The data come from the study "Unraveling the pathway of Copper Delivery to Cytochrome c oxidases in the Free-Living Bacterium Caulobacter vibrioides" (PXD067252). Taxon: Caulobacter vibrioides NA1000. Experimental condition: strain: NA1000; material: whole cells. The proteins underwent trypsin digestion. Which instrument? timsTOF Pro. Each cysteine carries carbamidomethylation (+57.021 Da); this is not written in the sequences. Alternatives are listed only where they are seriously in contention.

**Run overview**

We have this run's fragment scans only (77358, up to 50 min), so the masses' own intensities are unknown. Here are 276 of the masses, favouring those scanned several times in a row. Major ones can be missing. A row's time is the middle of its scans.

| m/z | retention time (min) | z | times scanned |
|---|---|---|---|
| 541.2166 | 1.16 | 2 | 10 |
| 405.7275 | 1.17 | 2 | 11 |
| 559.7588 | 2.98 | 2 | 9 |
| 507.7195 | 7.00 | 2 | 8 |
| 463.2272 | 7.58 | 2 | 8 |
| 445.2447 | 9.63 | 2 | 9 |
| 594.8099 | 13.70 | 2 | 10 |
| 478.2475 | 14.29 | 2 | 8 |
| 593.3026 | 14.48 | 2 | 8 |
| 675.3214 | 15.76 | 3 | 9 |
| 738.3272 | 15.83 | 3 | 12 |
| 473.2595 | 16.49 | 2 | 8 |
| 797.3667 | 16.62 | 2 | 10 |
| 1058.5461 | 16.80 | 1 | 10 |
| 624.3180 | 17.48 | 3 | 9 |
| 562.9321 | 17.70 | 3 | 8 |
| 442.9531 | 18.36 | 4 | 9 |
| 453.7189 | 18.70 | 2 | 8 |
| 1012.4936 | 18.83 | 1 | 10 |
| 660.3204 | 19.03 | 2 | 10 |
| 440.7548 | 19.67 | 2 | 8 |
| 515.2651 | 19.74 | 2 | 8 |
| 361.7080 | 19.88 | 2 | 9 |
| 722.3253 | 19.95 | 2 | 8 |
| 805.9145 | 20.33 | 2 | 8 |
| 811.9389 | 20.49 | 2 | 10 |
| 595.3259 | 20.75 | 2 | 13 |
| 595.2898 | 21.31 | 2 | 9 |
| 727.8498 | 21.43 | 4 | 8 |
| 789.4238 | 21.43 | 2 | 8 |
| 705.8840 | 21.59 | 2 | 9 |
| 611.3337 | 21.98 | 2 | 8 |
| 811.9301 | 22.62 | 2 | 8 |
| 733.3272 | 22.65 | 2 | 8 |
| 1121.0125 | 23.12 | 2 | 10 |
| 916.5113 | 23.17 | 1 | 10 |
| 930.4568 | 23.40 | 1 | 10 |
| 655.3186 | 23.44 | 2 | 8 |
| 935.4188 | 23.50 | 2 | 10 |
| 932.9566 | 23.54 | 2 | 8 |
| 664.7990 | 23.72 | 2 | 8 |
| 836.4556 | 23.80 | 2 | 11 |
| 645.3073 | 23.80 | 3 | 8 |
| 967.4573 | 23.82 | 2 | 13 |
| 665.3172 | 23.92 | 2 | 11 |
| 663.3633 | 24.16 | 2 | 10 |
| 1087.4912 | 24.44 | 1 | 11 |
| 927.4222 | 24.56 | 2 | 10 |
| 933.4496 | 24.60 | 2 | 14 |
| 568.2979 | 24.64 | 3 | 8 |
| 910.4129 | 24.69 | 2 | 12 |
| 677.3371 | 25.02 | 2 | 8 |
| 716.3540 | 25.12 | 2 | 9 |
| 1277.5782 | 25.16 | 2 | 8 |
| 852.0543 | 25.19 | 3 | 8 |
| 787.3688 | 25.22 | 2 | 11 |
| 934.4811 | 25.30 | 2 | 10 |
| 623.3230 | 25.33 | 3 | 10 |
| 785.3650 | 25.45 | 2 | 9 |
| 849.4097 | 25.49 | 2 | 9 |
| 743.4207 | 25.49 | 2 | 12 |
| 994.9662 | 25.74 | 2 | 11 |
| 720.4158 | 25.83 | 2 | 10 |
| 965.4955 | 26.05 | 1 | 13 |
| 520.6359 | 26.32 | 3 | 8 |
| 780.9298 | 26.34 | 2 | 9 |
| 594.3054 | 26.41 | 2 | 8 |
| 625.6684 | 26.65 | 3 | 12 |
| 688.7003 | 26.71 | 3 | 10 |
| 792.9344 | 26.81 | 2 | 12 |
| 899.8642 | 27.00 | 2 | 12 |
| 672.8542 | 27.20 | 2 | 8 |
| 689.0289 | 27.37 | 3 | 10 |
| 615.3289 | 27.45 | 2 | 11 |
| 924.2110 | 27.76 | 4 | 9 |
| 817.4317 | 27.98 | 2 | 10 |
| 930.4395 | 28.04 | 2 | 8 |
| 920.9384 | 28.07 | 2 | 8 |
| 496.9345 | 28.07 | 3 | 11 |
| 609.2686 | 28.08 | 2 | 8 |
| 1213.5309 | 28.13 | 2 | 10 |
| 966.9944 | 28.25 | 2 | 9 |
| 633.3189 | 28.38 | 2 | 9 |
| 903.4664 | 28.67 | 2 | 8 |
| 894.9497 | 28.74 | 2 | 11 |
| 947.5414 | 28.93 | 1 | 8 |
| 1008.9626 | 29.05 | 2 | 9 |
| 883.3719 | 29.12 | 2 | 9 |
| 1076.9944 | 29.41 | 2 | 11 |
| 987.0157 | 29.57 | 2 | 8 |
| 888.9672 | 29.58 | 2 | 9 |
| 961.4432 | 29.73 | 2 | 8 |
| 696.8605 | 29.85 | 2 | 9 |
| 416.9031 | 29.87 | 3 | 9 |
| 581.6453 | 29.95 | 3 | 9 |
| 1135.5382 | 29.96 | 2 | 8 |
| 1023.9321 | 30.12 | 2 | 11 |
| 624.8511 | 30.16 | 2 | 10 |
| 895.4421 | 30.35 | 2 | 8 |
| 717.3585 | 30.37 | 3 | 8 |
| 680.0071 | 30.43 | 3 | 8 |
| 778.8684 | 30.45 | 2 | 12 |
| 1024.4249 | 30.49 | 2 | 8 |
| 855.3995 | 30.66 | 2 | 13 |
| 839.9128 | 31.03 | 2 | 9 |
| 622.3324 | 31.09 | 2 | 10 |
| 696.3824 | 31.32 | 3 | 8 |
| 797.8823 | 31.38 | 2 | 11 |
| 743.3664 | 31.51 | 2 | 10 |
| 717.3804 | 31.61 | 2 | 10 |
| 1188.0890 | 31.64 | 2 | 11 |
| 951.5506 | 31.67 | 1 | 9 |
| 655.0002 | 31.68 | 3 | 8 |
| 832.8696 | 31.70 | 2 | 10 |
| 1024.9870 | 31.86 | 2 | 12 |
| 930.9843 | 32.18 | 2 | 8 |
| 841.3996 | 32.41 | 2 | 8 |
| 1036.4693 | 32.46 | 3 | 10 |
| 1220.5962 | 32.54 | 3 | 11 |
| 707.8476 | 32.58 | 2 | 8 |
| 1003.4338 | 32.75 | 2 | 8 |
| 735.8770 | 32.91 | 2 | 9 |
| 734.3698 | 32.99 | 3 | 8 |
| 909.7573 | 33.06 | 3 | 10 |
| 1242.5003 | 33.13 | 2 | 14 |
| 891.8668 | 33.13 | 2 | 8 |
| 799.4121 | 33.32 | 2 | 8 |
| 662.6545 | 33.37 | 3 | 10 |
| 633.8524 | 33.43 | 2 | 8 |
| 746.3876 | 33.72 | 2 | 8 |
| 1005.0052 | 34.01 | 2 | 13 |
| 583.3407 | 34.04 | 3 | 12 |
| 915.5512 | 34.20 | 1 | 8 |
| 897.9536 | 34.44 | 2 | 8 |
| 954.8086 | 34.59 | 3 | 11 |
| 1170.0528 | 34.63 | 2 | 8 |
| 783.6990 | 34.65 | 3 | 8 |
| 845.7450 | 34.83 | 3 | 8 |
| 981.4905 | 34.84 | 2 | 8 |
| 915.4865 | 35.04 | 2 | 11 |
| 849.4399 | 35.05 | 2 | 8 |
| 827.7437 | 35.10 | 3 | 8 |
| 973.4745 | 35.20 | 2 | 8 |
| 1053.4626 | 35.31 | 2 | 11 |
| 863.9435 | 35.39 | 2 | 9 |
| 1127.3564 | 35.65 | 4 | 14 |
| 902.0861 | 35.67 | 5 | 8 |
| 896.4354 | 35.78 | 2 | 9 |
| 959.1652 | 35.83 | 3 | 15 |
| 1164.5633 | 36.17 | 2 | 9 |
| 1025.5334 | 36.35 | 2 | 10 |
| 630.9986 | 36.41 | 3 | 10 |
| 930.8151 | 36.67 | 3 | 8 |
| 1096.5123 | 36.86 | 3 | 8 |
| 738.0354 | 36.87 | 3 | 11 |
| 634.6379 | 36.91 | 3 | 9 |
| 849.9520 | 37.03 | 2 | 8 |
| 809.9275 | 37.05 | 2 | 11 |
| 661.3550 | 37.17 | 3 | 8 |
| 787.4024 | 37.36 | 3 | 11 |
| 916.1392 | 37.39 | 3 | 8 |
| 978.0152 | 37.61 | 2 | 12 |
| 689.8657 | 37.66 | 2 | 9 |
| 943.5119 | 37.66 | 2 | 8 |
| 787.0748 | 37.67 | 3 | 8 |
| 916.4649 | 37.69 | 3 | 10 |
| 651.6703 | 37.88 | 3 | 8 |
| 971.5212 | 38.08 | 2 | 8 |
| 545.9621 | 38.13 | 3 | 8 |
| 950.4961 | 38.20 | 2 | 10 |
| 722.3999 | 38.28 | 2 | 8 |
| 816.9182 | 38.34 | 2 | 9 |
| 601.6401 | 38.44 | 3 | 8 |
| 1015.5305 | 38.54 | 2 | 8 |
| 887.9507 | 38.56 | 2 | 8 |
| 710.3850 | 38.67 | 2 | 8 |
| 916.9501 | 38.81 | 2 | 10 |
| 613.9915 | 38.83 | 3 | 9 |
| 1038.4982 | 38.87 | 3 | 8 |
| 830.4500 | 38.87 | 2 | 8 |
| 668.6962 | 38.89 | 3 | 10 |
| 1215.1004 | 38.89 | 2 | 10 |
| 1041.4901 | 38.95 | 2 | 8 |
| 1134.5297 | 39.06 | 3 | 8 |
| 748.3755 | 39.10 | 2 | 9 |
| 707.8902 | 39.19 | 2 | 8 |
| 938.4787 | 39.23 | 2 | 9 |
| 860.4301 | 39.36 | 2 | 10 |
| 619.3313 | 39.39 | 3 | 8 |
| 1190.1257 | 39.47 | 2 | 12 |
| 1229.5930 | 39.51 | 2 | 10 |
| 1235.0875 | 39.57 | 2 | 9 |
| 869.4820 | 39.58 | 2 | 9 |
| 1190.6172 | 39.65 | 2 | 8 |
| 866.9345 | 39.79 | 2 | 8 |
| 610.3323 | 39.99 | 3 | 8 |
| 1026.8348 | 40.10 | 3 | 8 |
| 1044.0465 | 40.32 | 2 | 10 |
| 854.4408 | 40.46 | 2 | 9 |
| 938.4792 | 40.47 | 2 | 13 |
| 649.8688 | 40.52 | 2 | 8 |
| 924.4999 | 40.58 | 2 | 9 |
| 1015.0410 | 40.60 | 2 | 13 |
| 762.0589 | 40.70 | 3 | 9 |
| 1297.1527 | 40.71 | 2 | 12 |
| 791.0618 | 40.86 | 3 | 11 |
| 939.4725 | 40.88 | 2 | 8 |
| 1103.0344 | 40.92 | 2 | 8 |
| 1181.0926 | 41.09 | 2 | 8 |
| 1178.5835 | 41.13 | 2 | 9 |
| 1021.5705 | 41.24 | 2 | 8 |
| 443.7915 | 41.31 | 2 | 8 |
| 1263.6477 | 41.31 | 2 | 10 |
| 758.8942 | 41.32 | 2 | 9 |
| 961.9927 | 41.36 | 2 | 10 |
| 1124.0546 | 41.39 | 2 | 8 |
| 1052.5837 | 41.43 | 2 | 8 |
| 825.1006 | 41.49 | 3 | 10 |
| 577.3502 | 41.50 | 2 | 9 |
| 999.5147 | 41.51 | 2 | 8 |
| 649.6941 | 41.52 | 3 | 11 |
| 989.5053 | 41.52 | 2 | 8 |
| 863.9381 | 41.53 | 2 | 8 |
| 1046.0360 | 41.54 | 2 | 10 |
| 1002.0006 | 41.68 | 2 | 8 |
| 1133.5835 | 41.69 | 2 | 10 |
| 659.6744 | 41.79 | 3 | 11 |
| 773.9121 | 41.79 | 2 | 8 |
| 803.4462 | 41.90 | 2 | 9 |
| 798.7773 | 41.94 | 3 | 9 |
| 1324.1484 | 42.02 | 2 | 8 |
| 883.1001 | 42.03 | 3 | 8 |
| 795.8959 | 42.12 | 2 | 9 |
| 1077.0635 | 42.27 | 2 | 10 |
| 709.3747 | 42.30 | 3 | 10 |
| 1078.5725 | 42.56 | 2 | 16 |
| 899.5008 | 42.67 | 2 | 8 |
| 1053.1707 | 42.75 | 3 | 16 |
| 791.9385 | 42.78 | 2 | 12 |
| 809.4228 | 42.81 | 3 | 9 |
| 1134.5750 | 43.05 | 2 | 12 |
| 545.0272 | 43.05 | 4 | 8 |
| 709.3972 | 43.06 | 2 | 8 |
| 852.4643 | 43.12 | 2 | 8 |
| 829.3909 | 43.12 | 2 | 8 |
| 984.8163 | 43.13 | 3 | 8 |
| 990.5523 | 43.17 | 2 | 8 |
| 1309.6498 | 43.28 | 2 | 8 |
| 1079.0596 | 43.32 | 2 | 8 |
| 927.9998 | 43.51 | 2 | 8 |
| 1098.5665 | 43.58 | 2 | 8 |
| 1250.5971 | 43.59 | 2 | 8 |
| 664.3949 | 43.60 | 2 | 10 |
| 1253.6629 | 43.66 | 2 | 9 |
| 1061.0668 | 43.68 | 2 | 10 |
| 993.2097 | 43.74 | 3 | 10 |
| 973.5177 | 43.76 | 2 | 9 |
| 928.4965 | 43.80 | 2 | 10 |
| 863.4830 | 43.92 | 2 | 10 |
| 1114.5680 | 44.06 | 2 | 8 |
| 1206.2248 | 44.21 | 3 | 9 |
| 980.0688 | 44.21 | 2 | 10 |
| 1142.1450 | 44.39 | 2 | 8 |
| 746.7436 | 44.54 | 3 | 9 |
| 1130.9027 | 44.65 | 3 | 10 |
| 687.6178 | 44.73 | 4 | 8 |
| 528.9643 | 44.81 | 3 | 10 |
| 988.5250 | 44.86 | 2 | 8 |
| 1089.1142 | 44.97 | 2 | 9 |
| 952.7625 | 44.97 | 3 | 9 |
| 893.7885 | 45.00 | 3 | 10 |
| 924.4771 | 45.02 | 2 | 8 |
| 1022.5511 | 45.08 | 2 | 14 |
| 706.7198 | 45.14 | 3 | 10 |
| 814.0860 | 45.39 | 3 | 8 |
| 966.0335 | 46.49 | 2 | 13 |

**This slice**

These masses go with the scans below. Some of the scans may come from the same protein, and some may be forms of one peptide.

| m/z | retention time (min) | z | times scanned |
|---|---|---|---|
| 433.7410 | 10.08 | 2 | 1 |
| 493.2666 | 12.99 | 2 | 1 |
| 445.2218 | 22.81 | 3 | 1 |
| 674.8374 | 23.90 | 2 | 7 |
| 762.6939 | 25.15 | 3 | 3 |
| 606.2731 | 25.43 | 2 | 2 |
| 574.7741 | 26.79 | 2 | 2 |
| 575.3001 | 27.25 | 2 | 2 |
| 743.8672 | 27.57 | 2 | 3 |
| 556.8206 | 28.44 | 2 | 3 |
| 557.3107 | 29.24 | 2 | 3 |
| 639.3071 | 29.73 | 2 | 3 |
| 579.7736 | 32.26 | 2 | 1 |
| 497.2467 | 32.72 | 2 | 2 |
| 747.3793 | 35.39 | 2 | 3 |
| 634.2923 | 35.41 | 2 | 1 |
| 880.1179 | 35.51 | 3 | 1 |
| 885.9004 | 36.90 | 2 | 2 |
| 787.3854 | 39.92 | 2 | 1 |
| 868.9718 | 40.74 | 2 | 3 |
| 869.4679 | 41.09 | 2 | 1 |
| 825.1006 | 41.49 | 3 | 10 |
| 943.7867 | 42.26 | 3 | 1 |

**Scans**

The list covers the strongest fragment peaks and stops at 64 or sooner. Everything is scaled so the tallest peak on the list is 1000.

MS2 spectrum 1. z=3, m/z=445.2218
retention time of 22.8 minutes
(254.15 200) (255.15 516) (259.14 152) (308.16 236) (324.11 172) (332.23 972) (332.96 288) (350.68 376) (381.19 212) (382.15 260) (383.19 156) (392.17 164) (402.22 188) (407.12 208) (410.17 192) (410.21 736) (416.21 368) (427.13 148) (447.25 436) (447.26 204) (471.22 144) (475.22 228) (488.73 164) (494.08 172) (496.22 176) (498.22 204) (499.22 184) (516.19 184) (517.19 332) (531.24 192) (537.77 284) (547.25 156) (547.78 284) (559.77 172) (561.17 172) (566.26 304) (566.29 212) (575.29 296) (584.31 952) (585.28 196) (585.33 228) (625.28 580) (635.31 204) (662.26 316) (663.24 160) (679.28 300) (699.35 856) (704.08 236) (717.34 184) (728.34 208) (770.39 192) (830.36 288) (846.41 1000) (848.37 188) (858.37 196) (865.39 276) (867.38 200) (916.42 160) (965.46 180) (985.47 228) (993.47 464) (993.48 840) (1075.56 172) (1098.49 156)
Matched peaks:
y3 +KGK: 332.23
y4 +D: 447.26
y5 +H: 584.31
y6 +D: 699.35
y7 +F: 846.41
y8 +F: 993.48
y10(2+) +GV: 575.29
y11(3+) +P: 416.21
b6: 635.31
y8-17(2+): 488.73
y9-18(2+): 537.77
y10-18(2+): 566.29
b11-18(2+): 585.28
int. PGV: 254.15
int. FFD: 410.17
int. DHDK: 496.22
Best hit: SPGVFFDHDKGK 99%

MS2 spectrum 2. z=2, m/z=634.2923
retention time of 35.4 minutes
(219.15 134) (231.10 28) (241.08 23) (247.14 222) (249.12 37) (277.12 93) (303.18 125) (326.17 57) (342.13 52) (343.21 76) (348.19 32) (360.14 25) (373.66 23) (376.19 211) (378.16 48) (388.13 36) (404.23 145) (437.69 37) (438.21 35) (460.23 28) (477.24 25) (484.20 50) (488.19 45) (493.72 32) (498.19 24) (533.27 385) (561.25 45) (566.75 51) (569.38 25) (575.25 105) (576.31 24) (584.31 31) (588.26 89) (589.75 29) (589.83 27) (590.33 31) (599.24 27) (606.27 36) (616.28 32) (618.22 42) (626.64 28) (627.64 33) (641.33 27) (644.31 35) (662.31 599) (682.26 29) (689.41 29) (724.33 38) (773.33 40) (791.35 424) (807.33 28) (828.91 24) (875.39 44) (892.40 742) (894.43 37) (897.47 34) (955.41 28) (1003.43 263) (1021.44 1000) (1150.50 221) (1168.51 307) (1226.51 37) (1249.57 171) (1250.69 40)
Matched peaks:
y3 +GAR: 303.18
y5 +ET: 533.27
y6 +E: 662.31
y7 +E: 791.35
y8 +T: 892.40
y9 +E: 1021.44
y10 +F: 1168.51
b2 +VF: 247.14
b3 +E: 376.19
b4 +T: 477.24
y9-18: 1003.43
y10-18: 1150.50
b5-18: 588.26
a2: 219.15
a3: 348.19
int. FE: 277.12
int. ETE-18: 342.13
int. ETE: 360.14
int. FET: 378.16
int. EEE: 388.13
Best hit: VFETEEETGAR 99%

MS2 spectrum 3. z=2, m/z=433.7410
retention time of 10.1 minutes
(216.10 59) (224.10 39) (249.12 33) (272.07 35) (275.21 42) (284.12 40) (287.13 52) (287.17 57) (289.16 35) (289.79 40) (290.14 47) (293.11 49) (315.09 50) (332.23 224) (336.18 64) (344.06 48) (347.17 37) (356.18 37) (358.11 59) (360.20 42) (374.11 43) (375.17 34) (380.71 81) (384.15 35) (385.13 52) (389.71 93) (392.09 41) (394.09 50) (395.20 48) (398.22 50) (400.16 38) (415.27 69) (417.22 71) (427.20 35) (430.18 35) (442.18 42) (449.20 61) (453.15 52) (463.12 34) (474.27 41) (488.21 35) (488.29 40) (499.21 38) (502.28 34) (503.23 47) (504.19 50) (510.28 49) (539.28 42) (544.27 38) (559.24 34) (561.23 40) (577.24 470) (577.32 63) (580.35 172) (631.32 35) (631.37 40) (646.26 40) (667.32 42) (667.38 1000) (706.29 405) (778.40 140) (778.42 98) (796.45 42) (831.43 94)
Matched peaks:
y2 +KK: 275.21
y3 +G: 332.23
y5 +FT: 580.35
y6 +S: 667.38
y7(2+) +Q: 398.22
b3 +AQS: 287.13
y4-18: 415.27
y7-17: 778.40
y7-17(2+): 389.71
Best hit: AQSFTGKK 99%

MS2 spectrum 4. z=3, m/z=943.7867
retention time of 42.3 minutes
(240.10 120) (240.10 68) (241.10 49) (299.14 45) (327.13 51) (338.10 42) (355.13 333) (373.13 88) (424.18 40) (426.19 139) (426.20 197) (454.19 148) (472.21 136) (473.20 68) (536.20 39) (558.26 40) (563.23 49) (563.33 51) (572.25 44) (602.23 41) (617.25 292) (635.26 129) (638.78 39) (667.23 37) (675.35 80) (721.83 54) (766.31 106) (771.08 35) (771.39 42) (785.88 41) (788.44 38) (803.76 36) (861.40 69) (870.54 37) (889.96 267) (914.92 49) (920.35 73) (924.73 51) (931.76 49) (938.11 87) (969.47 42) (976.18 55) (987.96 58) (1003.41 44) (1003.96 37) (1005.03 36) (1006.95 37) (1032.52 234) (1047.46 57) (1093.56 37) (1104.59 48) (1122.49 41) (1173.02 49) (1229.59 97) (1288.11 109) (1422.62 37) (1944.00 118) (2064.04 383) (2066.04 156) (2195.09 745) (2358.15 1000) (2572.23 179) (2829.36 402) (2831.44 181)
Matched peaks:
y6: 675.35
y10: 1093.56
y16(2+): 889.96
y19 +GDI: 2064.04
y19(2+): 1032.52
y20 +M: 2195.09
y21 +Y: 2358.15
y23 +DV: 2572.23
b3 +EQD: 373.13
b4 +V: 472.21
b5 +Y: 635.26
b6 +M: 766.31
y5-18: 558.26
y7-17: 771.39
b2-18: 240.10
b3-18: 355.13
b4-18: 454.19
b5-18: 617.25
b8-18: 920.35
p-17(3+): 938.11
Best hit: EQDVYMGDIPLMTDKGTFIVNGTER 90%

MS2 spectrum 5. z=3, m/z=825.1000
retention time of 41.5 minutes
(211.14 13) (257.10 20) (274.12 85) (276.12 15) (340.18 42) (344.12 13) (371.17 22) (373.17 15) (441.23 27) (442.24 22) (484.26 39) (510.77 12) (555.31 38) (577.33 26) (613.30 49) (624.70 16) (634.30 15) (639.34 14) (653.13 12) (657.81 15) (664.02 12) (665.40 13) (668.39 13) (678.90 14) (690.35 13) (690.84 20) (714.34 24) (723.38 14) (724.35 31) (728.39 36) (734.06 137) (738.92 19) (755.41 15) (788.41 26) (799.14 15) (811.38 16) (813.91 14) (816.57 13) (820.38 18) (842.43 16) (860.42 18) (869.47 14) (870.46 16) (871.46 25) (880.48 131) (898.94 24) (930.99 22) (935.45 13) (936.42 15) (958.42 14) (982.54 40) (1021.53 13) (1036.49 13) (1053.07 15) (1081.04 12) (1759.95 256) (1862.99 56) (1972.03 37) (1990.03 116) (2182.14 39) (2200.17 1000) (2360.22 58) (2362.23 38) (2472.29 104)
Matched peaks:
y5: 555.31
y6 +L: 668.39
y7 +S: 755.41
y8 +N: 869.47
y9 +I: 982.54
y14(2+): 738.92
y17 +PEG: 1759.95
y17(2+): 880.48
y18(2+) +T: 930.99
y21 +PIE: 2200.17
y21(3+): 734.06
y22 +C: 2360.22
b2 +IC: 274.12
b3 +P: 371.17
b4 +I: 484.26
b5 +E: 613.30
b6 +T: 714.34
b19: 1990.03
y17-18(2+): 871.46
y21-18: 2182.14
b19-18: 1972.03
int. PI: 211.14
int. PIE: 340.18
int. PIET: 441.23
Best hit: ICPIETPEGPNIGLINSLATHAR 99%

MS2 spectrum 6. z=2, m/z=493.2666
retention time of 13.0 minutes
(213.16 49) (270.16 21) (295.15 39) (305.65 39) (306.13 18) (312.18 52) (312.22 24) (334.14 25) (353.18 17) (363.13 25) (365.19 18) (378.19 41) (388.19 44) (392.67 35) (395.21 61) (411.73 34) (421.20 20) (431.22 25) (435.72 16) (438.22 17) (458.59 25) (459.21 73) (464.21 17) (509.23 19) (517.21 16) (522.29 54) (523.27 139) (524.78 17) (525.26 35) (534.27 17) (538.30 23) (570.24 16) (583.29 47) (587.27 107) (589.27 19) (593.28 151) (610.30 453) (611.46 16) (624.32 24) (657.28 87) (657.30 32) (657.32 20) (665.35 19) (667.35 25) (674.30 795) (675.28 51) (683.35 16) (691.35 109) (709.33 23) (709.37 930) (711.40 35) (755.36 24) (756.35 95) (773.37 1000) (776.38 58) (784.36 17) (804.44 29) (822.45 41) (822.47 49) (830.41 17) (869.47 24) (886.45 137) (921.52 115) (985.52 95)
Matched peaks:
y2 +HR: 312.18
y3 +M[Oxidation]: 459.21
y4 +Q: 587.27
y5 +S: 674.30
y6 +V: 773.37
y7 +I: 886.45
b2 +VI: 213.16
b3 +V: 312.22
y2-17: 295.15
y3-64: 395.21
y4-64: 523.27
y4-17: 570.24
y5-64: 610.30
y5-17: 657.28
y6-64: 709.37
y6-18: 755.36
y6-17: 756.35
y6-18(2+): 378.19
b6-17: 657.32
p: 985.52
int. SQM[Oxidation]: 363.13
Best hit: VIVSQM[Oxidation]HR 99%

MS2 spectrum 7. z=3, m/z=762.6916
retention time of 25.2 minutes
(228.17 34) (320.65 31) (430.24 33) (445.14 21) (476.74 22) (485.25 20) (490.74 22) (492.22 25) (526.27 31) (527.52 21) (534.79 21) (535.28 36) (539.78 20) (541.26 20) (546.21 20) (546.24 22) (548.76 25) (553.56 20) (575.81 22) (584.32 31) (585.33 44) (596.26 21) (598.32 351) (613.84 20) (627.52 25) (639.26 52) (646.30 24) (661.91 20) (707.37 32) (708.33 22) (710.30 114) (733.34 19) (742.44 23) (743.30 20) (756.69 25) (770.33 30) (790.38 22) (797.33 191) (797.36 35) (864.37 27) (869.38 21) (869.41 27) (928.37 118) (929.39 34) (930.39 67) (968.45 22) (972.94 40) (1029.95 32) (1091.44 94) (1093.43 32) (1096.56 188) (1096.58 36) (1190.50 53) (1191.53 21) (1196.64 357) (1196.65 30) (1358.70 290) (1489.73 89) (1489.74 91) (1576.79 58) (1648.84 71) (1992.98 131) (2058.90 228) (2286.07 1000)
Matched peaks:
y4: 492.22
y5 +M[Oxidation]: 639.26
y6 +A: 710.30
y7 +S: 797.33
y8 +M: 928.37
y9 +Y: 1091.44
y10 +V: 1190.50
y18: 2058.90
y18(2+): 1029.95
b2 +VK: 228.17
b10: 1096.56
b11(2+) +V: 598.32
b12 +Y: 1358.70
b13 +M: 1489.74
b14 +S: 1576.79
y6-64: 646.30
y7-64: 733.34
y8-64: 864.37
b9-17(2+): 490.74
b10-18(2+): 539.78
p-18(3+): 756.69
p: 2286.07
Best hit: VKDGKPQDEVVYMSAM[Oxidation]EESK 90%

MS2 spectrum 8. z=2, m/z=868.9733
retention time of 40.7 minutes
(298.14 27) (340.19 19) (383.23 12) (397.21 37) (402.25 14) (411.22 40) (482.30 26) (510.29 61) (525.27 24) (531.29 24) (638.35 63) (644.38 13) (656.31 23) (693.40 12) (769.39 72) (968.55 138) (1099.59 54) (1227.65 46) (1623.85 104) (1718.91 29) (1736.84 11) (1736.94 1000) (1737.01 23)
Matched peaks:
y3 +VQR: 402.25
y4 +E: 531.29
y5 +I: 644.38
y8 +PNL: 968.55
y9 +M: 1099.59
y10 +Q: 1227.65
y14: 1623.85
b3 +IPE: 340.19
b4 +A: 411.22
b5 +V: 510.29
b6 +Q: 638.35
b7 +M: 769.39
a4: 383.23
a5: 482.30
p: 1736.94
int. PEA: 298.14
int. PEAV: 397.21
int. PEAVQ: 525.27
int. PEAVQM: 656.31
Best hit: IPEAVQMPNLIEVQR 99%

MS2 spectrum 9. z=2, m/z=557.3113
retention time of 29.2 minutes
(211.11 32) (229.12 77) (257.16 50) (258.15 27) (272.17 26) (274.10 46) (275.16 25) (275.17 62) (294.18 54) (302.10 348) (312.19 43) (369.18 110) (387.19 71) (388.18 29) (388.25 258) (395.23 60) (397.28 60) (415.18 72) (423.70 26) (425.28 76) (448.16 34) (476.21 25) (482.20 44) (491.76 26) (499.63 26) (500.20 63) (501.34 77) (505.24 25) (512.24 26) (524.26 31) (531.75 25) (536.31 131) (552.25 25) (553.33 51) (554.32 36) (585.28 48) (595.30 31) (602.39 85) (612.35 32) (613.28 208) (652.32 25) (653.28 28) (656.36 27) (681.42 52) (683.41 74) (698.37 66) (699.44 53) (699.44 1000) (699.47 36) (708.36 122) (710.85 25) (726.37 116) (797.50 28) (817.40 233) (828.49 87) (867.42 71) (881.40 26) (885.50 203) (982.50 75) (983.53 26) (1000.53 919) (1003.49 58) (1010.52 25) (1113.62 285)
Matched peaks:
y2 +QK: 275.17
y3 +L: 388.25
y4 +L: 501.34
y5 +T: 602.39
y6 +P: 699.44
y7 +E: 828.49
y8 +G: 885.50
y9 +N[Deamidated]: 1000.53
b2 +IN[Deamidated]: 229.12
b4 +GE: 415.18
b5 +P: 512.24
b6 +T: 613.28
b7 +L: 726.37
y2-18: 257.16
y9-18(2+): 491.76
b2-18: 211.11
b7-18: 708.36
a3: 258.15
a4: 387.19
a7: 698.37
p: 1113.62
int. PTL-18: 294.18
int. N[Deamidated]GE: 302.10
int. PTL: 312.19
int. PTLL: 425.28
int. PTLLQ: 553.33
Best hit: IN[Deamidated]GEPTLLQK 99%

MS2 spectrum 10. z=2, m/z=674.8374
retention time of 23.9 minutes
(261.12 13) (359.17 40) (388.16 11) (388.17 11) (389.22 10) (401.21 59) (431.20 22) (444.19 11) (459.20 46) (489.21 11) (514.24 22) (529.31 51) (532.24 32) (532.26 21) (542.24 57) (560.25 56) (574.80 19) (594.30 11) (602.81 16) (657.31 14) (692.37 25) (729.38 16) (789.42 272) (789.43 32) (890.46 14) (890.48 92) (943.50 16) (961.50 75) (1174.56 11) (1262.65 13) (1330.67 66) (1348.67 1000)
Matched peaks:
y3 +PER: 401.21
y4 +K: 529.31
y5 +Y: 692.37
y6 +P: 789.42
y7 +T: 890.48
y8 +A: 961.50
y10(2+) +GW: 602.81
b4: 388.16
b5 +A: 459.20
b6 +T: 560.25
b7 +P: 657.31
b11: 1174.56
y8-18: 943.50
y10-17(2+): 594.30
b6-18: 542.24
p: 1348.67
int. PYK: 389.22
Best hit: SGGWATPYKPER 99%

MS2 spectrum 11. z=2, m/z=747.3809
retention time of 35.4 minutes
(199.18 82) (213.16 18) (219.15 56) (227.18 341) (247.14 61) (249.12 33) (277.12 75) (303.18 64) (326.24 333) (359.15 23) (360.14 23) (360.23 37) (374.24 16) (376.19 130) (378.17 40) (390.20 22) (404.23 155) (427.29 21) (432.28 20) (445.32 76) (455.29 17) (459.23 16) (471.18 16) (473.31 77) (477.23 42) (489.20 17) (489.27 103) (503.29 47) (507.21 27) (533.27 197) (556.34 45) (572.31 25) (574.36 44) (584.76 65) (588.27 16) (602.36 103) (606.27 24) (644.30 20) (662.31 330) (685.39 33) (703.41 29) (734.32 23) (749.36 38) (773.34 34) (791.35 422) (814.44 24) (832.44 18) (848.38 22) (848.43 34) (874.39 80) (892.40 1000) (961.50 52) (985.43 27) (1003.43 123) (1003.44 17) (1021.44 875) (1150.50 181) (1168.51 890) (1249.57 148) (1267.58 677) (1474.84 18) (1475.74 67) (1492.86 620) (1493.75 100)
Against scan 2, this peptide measures about 226.18 Da heavier. The peaks in common include that scan's y3, y5, y6, y7, y8, y9 and y10. Shifted by that mass: that scan's b2 to 473.31 (b4 here), b3 to 602.36 (b5 here), b4 to 703.41 (b6 here).
Matched peaks:
y3 +GAR: 303.18
y4 +T: 404.23
y5 +E: 533.27
y6 +E: 662.31
y7 +E: 791.35
y8 +T: 892.40
y9 +E: 1021.44
y10 +F: 1168.51
y10(2+): 584.76
y11 +V: 1267.58
b2 +LI: 227.18
b3 +V: 326.24
b4 +F: 473.31
b5 +E: 602.36
b6 +T: 703.41
b7 +E: 832.44
y6-18: 644.30
y7-18: 773.34
y8-18: 874.39
y9-18: 1003.43
y10-18: 1150.50
y11-18: 1249.57
b6-18: 685.39
b7-18: 814.44
a2: 199.18
a4: 445.32
a5: 574.36
p: 1493.75
int. IV: 213.16
int. VF-28: 219.15
int. VF: 247.14
int. FE-28: 249.12
int. FE: 277.12
int. ETGA: 359.15
int. ETE: 360.14
int. IVF: 360.23
int. VFE: 376.19
int. FET: 378.17
int. VFET: 477.23
int. IVFE: 489.27
int. FETE: 507.21
Best hit: LIVFETEEETGAR 99%

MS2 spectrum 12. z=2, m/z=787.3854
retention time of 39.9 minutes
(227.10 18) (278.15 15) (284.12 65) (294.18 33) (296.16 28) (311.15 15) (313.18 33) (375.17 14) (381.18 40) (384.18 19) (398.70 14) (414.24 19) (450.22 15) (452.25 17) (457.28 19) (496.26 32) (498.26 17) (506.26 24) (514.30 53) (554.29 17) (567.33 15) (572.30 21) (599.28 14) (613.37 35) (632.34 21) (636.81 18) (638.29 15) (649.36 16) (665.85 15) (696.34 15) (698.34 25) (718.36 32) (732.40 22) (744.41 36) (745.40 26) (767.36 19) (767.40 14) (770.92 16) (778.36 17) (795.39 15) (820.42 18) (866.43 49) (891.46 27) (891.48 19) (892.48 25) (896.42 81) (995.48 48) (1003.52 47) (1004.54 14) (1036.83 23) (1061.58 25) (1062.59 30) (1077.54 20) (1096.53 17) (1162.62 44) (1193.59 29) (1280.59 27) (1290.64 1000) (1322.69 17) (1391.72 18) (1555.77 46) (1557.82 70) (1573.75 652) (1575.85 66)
Matched peaks:
y2 +FK: 294.18
y4 +AM: 496.26
y6 +AE: 696.34
y7 +A: 767.36
y8 +E: 896.42
y9 +V: 995.48
y9(2+): 498.26
y10 +T: 1096.53
y11 +P: 1193.59
y12 +P: 1290.64
b3 +PGE: 284.12
b4 +P: 381.18
b13: 1280.59
y12-18(2+): 636.81
p-18(2+): 778.36
p: 1573.75
int. EP: 227.10
int. PPT-18: 278.15
int. PPT: 296.16
Best hit: PGEPPTVEAAEAMFK 99%

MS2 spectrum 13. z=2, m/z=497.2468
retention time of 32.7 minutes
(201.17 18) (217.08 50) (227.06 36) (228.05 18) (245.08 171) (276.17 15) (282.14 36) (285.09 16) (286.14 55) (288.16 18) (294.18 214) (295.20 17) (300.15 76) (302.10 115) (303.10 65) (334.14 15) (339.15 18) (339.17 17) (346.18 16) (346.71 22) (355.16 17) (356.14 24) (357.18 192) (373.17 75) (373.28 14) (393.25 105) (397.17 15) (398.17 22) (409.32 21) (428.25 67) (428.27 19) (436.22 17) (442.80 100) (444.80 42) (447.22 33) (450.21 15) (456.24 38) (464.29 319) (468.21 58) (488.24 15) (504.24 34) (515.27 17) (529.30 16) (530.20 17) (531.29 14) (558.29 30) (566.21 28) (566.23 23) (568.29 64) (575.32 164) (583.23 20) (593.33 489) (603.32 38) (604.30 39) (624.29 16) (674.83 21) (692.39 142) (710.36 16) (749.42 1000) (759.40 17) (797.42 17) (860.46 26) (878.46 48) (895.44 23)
Matched peaks:
y2 +FK: 294.18
y3 +V: 393.25
y4 +A: 464.29
y5 +E: 593.33
y6 +V: 692.39
y6(2+): 346.71
y7 +G: 749.42
y8 +E: 878.46
b2 +DE: 245.08
b3 +G: 302.10
b5 +VE: 530.20
y5-18: 575.32
y5-18(2+): 288.16
y8-18: 860.46
b6-18: 583.23
a2: 217.08
p-18(2+): 488.24
int. VEA-18: 282.14
int. EGV: 286.14
int. VEA: 300.15
int. GVEA: 357.18
int. EAVF: 447.22
Best hit: DEGVEAVFK 99%

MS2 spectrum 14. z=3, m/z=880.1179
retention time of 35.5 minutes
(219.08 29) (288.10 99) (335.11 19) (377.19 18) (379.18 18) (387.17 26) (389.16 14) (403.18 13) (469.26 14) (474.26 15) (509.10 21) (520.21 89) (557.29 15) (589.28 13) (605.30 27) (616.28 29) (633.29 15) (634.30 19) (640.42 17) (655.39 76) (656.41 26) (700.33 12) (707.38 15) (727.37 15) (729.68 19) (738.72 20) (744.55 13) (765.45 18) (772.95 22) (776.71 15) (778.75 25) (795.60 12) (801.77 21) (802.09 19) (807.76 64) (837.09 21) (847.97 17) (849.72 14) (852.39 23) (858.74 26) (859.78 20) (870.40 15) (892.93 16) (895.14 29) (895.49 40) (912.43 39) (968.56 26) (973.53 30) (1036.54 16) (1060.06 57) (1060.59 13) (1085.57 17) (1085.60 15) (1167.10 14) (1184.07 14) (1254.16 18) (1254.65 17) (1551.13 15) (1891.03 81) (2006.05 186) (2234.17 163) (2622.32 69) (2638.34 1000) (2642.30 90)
Matched peaks:
y7: 655.39
y10 +NAK: 968.56
y17(2+): 895.49
y18 +T: 1891.03
y19 +D: 2006.05
y20(2+) +I: 1060.06
y21 +D: 2234.17
y22(2+) +V: 1167.10
y24(2+) +SS: 1254.16
b2 +MS: 219.08
b5 +SVD: 520.21
b6 +I: 633.29
b3-18: 288.10
b4-18: 387.17
p: 2638.34
Best hit: MSSVDIDTVM[Oxidation]PHDLINAKPAAAAVR 90%

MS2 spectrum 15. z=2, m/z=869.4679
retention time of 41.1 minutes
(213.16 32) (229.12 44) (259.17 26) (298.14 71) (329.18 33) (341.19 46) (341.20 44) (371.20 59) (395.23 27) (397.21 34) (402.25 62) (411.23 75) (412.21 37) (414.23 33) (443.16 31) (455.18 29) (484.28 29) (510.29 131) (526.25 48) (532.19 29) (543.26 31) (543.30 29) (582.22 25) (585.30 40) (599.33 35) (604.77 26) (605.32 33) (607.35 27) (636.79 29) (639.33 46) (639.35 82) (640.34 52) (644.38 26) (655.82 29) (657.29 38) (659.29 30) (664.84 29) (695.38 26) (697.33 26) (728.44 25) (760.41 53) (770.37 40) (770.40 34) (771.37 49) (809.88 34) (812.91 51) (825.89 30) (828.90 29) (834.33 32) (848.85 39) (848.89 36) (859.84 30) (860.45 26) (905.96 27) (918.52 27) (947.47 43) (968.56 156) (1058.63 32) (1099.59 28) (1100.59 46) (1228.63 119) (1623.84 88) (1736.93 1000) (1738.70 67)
Against scan 8, this peptide measures about 0.99 Da heavier. The peaks in common include that scan's b4, b5, y3, y5, y8 and y9. Shifted by that mass: scan 8's b6 to 639.33, b7 to 770.37, y10 to 1228.63.
Matched peaks:
y3 +VQR: 402.25
y5 +IE: 644.38
y8 +PNL: 968.56
y9 +M: 1099.59
y10 +Q[Deamidated]: 1228.63
y14(2+): 812.91
b4: 411.23
b5 +V: 510.29
b6 +Q[Deamidated]: 639.33
b7 +M: 770.37
p-18(2+): 860.45
int. PEA: 298.14
int. PEAVQ[Deamidated]: 526.25
int. PEAVQ[Deamidated]M: 657.29
Best hit: IPEAVQ[Deamidated]MPNLIEVQR 98%

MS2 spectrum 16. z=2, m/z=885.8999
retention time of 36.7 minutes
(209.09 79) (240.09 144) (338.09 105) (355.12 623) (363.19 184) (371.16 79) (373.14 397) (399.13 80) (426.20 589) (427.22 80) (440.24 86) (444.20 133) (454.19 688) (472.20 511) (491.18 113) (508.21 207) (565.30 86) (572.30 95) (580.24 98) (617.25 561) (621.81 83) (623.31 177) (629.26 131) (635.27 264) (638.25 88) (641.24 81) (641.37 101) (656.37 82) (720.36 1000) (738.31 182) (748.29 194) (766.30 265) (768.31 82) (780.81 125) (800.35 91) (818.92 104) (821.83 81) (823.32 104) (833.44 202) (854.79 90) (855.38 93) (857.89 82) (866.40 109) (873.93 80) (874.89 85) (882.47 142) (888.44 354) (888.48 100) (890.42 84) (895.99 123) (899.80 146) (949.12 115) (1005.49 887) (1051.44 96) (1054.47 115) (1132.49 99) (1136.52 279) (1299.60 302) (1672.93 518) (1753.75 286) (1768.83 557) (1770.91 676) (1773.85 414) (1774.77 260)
Against scan 4, this peptide measures about 1058.55 Da lighter. Shared peaks include that scan's b3, b4, b5 and b6. Moved by the same mass: scan 4's y19 to 1005.49 (y9 here), y20 to 1136.52 (y10 here), y21 to 1299.60 (y11 here).
Matched peaks:
y3 +TDK: 363.19
y5 +LM[Oxidation]: 623.31
y6 +P: 720.36
y7 +I: 833.44
y9 +GD: 1005.49
y10 +M: 1136.52
y11 +Y: 1299.60
b3 +EQD: 373.14
b4 +V: 472.20
b5 +Y: 635.27
b6 +M: 766.30
b7 +G: 823.32
b9 +DI: 1051.44
b2-18: 240.09
b3-18: 355.12
b4-18: 454.19
b5-18: 617.25
b6-18: 748.29
a6: 738.31
Best hit: EQDVYMGDIPLM[Oxidation]TDK 99%

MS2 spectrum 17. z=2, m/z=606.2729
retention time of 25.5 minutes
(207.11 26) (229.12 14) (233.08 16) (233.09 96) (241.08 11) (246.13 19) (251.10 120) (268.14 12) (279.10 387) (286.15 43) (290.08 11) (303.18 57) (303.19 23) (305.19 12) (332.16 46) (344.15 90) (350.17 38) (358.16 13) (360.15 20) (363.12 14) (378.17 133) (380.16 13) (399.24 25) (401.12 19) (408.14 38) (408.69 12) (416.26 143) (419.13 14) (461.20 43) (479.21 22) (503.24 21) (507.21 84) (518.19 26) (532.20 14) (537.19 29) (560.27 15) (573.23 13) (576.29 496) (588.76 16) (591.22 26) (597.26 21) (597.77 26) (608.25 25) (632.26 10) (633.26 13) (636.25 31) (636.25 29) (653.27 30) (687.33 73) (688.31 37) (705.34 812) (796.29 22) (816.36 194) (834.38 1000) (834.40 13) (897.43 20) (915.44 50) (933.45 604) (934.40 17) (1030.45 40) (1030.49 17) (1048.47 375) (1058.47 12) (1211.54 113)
Matched peaks:
y2 +QR: 303.18
y3 +I: 416.26
y4 +C: 576.29
y5 +E: 705.34
y6 +E: 834.38
y7 +V: 933.45
y8 +D: 1048.47
b2 +YD: 279.10
b3 +V: 378.17
b4 +E: 507.21
b5 +E: 636.25
b6 +C: 796.29
y2-17: 286.15
y3-17: 399.24
y5-18: 687.33
y5-17: 688.31
y6-18: 816.36
y6-18(2+): 408.69
y7-18: 915.44
b3-18: 360.15
a2: 251.10
a3: 350.17
a4: 479.21
a5: 608.25
p-18(2+): 597.26
p: 1211.54
int. VE: 229.12
int. EC: 290.08
int. DVE: 344.15
int. VEE: 358.16
int. EEC-18: 401.12
int. EEC: 419.13
int. EECI: 532.20
p-18(2+) iso1: 597.77
Best hit: YDVEECIQR 99%

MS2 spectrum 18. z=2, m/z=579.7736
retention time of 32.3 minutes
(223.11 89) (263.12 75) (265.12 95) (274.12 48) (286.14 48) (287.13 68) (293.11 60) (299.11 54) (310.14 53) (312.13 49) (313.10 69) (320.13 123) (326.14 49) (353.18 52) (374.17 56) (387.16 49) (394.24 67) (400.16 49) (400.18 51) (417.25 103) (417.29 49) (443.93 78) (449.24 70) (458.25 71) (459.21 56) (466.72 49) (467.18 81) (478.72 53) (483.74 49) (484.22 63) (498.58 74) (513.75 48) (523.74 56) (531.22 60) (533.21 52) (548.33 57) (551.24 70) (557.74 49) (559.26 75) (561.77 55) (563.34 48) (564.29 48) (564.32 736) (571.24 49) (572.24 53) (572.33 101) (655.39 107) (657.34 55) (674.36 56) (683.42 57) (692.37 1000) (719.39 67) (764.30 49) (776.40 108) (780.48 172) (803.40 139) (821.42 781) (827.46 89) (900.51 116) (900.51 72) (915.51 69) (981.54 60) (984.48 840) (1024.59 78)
Matched peaks:
y3 +LQ[Deamidated]R: 417.25
y4 +F: 564.32
y5 +Q: 692.37
y6 +E: 821.42
y7 +Y: 984.48
b4: 467.18
y2-17: 287.13
y6-18: 803.40
y7-18(2+): 483.74
b3-18: 320.13
a3: 310.14
Best hit: SSYEQFLQ[Deamidated]R 98%

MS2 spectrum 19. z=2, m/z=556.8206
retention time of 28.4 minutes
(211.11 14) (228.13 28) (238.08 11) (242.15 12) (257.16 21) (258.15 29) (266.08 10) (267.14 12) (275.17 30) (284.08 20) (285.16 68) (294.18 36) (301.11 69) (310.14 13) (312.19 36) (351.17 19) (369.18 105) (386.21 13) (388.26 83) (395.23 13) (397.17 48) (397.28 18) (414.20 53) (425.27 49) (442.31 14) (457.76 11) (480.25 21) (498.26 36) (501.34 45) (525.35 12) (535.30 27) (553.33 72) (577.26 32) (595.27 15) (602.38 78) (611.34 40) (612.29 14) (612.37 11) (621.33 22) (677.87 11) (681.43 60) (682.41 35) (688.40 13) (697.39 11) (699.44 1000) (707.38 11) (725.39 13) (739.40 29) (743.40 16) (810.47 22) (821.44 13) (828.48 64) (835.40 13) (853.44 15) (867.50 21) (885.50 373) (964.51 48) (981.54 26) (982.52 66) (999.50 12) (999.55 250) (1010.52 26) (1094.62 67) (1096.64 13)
Relative to scan 9, this peptide measures about 0.98 Da lighter. Recurring here: that scan's y2, y3, y4, y5, y6, y7 and y8. Shifted by that mass: that scan's b2 to 228.13, b4 to 414.20, b6 to 612.29, b7 to 725.39, y9 to 999.55.
Matched peaks:
y2 +QK: 275.17
y3 +L: 388.26
y4 +L: 501.34
y5 +T: 602.38
y6 +P: 699.44
y7 +E: 828.48
y8 +G: 885.50
y9 +N: 999.55
b2 +IN: 228.13
b3 +G: 285.16
b4 +E: 414.20
b6 +PT: 612.29
b7 +L: 725.39
y2-17: 258.15
y6-18: 681.43
y6-17: 682.41
y7-18: 810.47
y8-18: 867.50
y9-18: 981.54
y9-17: 982.52
b2-17: 211.11
b3-18: 267.14
b4-17: 397.17
b6-17: 595.27
b7-18: 707.38
b8-17: 821.44
a3: 257.16
a7: 697.39
int. LQ: 242.15
int. PTL-18: 294.18
int. NGE: 301.11
int. PTL: 312.19
int. PTLL: 425.27
int. PTLLQ: 553.33
Best hit: INGEPTLLQK 99%

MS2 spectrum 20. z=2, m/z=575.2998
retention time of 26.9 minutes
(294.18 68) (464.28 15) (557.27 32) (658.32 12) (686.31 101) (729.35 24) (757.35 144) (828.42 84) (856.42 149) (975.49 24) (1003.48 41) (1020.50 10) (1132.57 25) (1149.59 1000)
Relative to scan 13, the neutral mass is about 156.11 Da heavier. Recurring here: scan 13's y2 and y4. Shifted by that mass: scan 13's b5 to 686.31 (b6 here).
Matched peaks:
y2 +FK: 294.18
y4 +AV: 464.28
b5: 557.27
b6 +E: 686.31
b7 +A: 757.35
b8 +V: 856.42
b9 +F: 1003.48
a6: 658.32
a7: 729.35
a8: 828.42
a9: 975.49
p: 1149.59
Best hit: RDEGVEAVFK 99%

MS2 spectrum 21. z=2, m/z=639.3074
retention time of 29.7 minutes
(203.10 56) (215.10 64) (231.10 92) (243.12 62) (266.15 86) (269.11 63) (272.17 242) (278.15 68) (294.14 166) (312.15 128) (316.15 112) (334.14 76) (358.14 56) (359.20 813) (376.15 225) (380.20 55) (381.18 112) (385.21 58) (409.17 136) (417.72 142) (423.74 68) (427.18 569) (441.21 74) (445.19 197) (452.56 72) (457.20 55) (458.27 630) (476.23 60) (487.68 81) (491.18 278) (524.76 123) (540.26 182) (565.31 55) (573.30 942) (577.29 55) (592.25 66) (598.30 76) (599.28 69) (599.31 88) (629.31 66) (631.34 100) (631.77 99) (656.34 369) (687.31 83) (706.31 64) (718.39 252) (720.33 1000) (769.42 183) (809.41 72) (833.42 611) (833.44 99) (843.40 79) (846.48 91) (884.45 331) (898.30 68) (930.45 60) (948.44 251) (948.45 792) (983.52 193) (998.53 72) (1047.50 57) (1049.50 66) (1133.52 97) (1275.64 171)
Matched peaks:
y2 +PR: 272.17
y3 +S: 359.20
y4 +V: 458.27
y5 +D: 573.30
y6 +M[Oxidation]: 720.33
y7 +L: 833.42
y8 +D: 948.45
y9 +V: 1047.50
b2 +ET: 231.10
b4 +VD: 445.19
y5-18(2+): 278.15
y6-64: 656.34
y7-64: 769.42
y8-64: 884.45
y8-18: 930.45
y9-64: 983.52
b4-18: 427.18
b5-18: 540.26
b6-18: 687.31
int. TVD: 316.15
int. DLM[Oxidation]: 376.15
int. DLM[Oxidation]D: 491.18
Best hit: ETVDLM[Oxidation]DVSPR 99%

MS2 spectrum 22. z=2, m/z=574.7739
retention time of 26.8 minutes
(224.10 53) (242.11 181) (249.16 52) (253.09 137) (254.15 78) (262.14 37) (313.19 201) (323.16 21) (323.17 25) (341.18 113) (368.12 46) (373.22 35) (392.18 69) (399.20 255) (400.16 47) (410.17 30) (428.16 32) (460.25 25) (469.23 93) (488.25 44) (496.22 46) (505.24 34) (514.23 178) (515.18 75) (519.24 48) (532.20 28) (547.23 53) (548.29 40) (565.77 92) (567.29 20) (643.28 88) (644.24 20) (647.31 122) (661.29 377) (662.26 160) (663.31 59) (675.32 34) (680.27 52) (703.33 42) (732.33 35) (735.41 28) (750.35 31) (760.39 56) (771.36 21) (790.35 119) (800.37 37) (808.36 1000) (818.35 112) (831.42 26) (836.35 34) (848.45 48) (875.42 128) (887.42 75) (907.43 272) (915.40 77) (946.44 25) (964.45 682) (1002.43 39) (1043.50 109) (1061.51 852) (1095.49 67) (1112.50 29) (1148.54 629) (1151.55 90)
Compared with scan 1, this peptide measures about 185.11 Da lighter. Shifted by that mass: scan 1's y4 to 262.14 (y2 here), y5 to 399.20 (y3 here), y6 to 514.23 (y4 here), y7 to 661.29 (y5 here), y8 to 808.36 (y6 here).
Matched peaks:
y2 +DK: 262.14
y3 +H: 399.20
y4 +D: 514.23
y5 +F: 661.29
y6 +F: 808.36
y7 +V: 907.43
y8 +G: 964.45
y9 +P: 1061.51
b3 +SPG: 242.11
b4 +V: 341.18
b5 +F: 488.25
b7 +FD: 750.35
b9 +HD: 1002.43
y4-18: 496.22
y5-18: 643.28
y6-18: 790.35
y8-18: 946.44
y9-18: 1043.50
b3-18: 224.10
b4-18: 323.17
b7-18: 732.33
a4: 313.19
p-18(2+): 565.77
p: 1148.54
int. DH: 253.09
int. PGV: 254.15
int. DHD: 368.12
int. FDH: 400.16
int. FFD: 410.17
int. FFDH: 547.23
int. PGVFF: 548.29
int. PGVFFD: 663.31
Best hit: SPGVFFDHDK 99%

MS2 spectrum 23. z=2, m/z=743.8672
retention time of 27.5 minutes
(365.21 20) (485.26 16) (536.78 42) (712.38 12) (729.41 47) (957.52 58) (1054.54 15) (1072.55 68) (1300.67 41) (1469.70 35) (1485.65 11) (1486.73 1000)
Matched peaks:
y6: 729.41
y6(2+): 365.21
y8 +ID: 957.52
y9 +D: 1072.55
y9(2+): 536.78
y11 +ID: 1300.67
y4-17: 485.26
y6-17: 712.38
y9-18: 1054.54
p: 1486.73
Best hit: GEIDDIDNLGNRR 90%

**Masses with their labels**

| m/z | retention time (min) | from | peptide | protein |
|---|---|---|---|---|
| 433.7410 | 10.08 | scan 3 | AQSFTGKK | rpoB |
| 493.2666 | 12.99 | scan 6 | VIVSQM[Oxidation]HR | rpoB |
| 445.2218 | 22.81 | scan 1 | SPGVFFDHDKGK | rpoB |
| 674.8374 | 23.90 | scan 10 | SGGWATPYKPER | rpoB |
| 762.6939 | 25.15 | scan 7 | VKDGKPQDEVVYMSAM[Oxidation]EESK | rpoB |
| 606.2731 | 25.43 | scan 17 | YDVEECIQR | rpoB |
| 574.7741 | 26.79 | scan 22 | SPGVFFDHDK | rpoB |
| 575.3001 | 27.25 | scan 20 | RDEGVEAVFK | rpoB |
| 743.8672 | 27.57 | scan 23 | GEIDDIDNLGNRR | rpoB |
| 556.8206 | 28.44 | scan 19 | INGEPTLLQK | rpoB |
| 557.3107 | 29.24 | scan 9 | IN[Deamidated]GEPTLLQK | rpoB |
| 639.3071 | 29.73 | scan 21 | ETVDLM[Oxidation]DVSPR | rpoB |
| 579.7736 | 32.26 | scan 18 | SSYEQFLQ[Deamidated]R | rpoB |
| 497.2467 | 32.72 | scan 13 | DEGVEAVFK | rpoB |
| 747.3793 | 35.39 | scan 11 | LIVFETEEETGAR | rpoB |
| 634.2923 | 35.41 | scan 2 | VFETEEETGAR | rpoB |
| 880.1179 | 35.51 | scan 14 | MSSVDIDTVM[Oxidation]PHDLINAKPAAAAVR | rpoB |
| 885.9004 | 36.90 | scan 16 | EQDVYMGDIPLM[Oxidation]TDK | rpoB |
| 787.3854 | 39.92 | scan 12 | PGEPPTVEAAEAMFK | rpoB |
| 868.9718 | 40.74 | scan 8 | IPEAVQMPNLIEVQR | rpoB |
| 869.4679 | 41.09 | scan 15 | IPEAVQ[Deamidated]MPNLIEVQR | rpoB |
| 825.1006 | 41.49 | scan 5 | ICPIETPEGPNIGLINSLATHAR | rpoB |
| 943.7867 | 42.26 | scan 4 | EQDVYMGDIPLMTDKGTFIVNGTER | rpoB |

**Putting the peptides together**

- Scans 1, 2, 3, 4, 5, 6, 7, 8, 9, 10, 11, 12, 13, 14, 15, 16, 17, 18, 19, 20, 21, 22 and 23: 21 peptides of DNA-directed RNA polymerase subunit beta (rpoB, B8GZW7). These scans cover residues 2-9, 18-41, 49-58, 84-92, 106-118, 125-169, 240-251, 380-394, 448-460, 487-511, 566-588, 602-621 and 645-665 of its 1356 residues.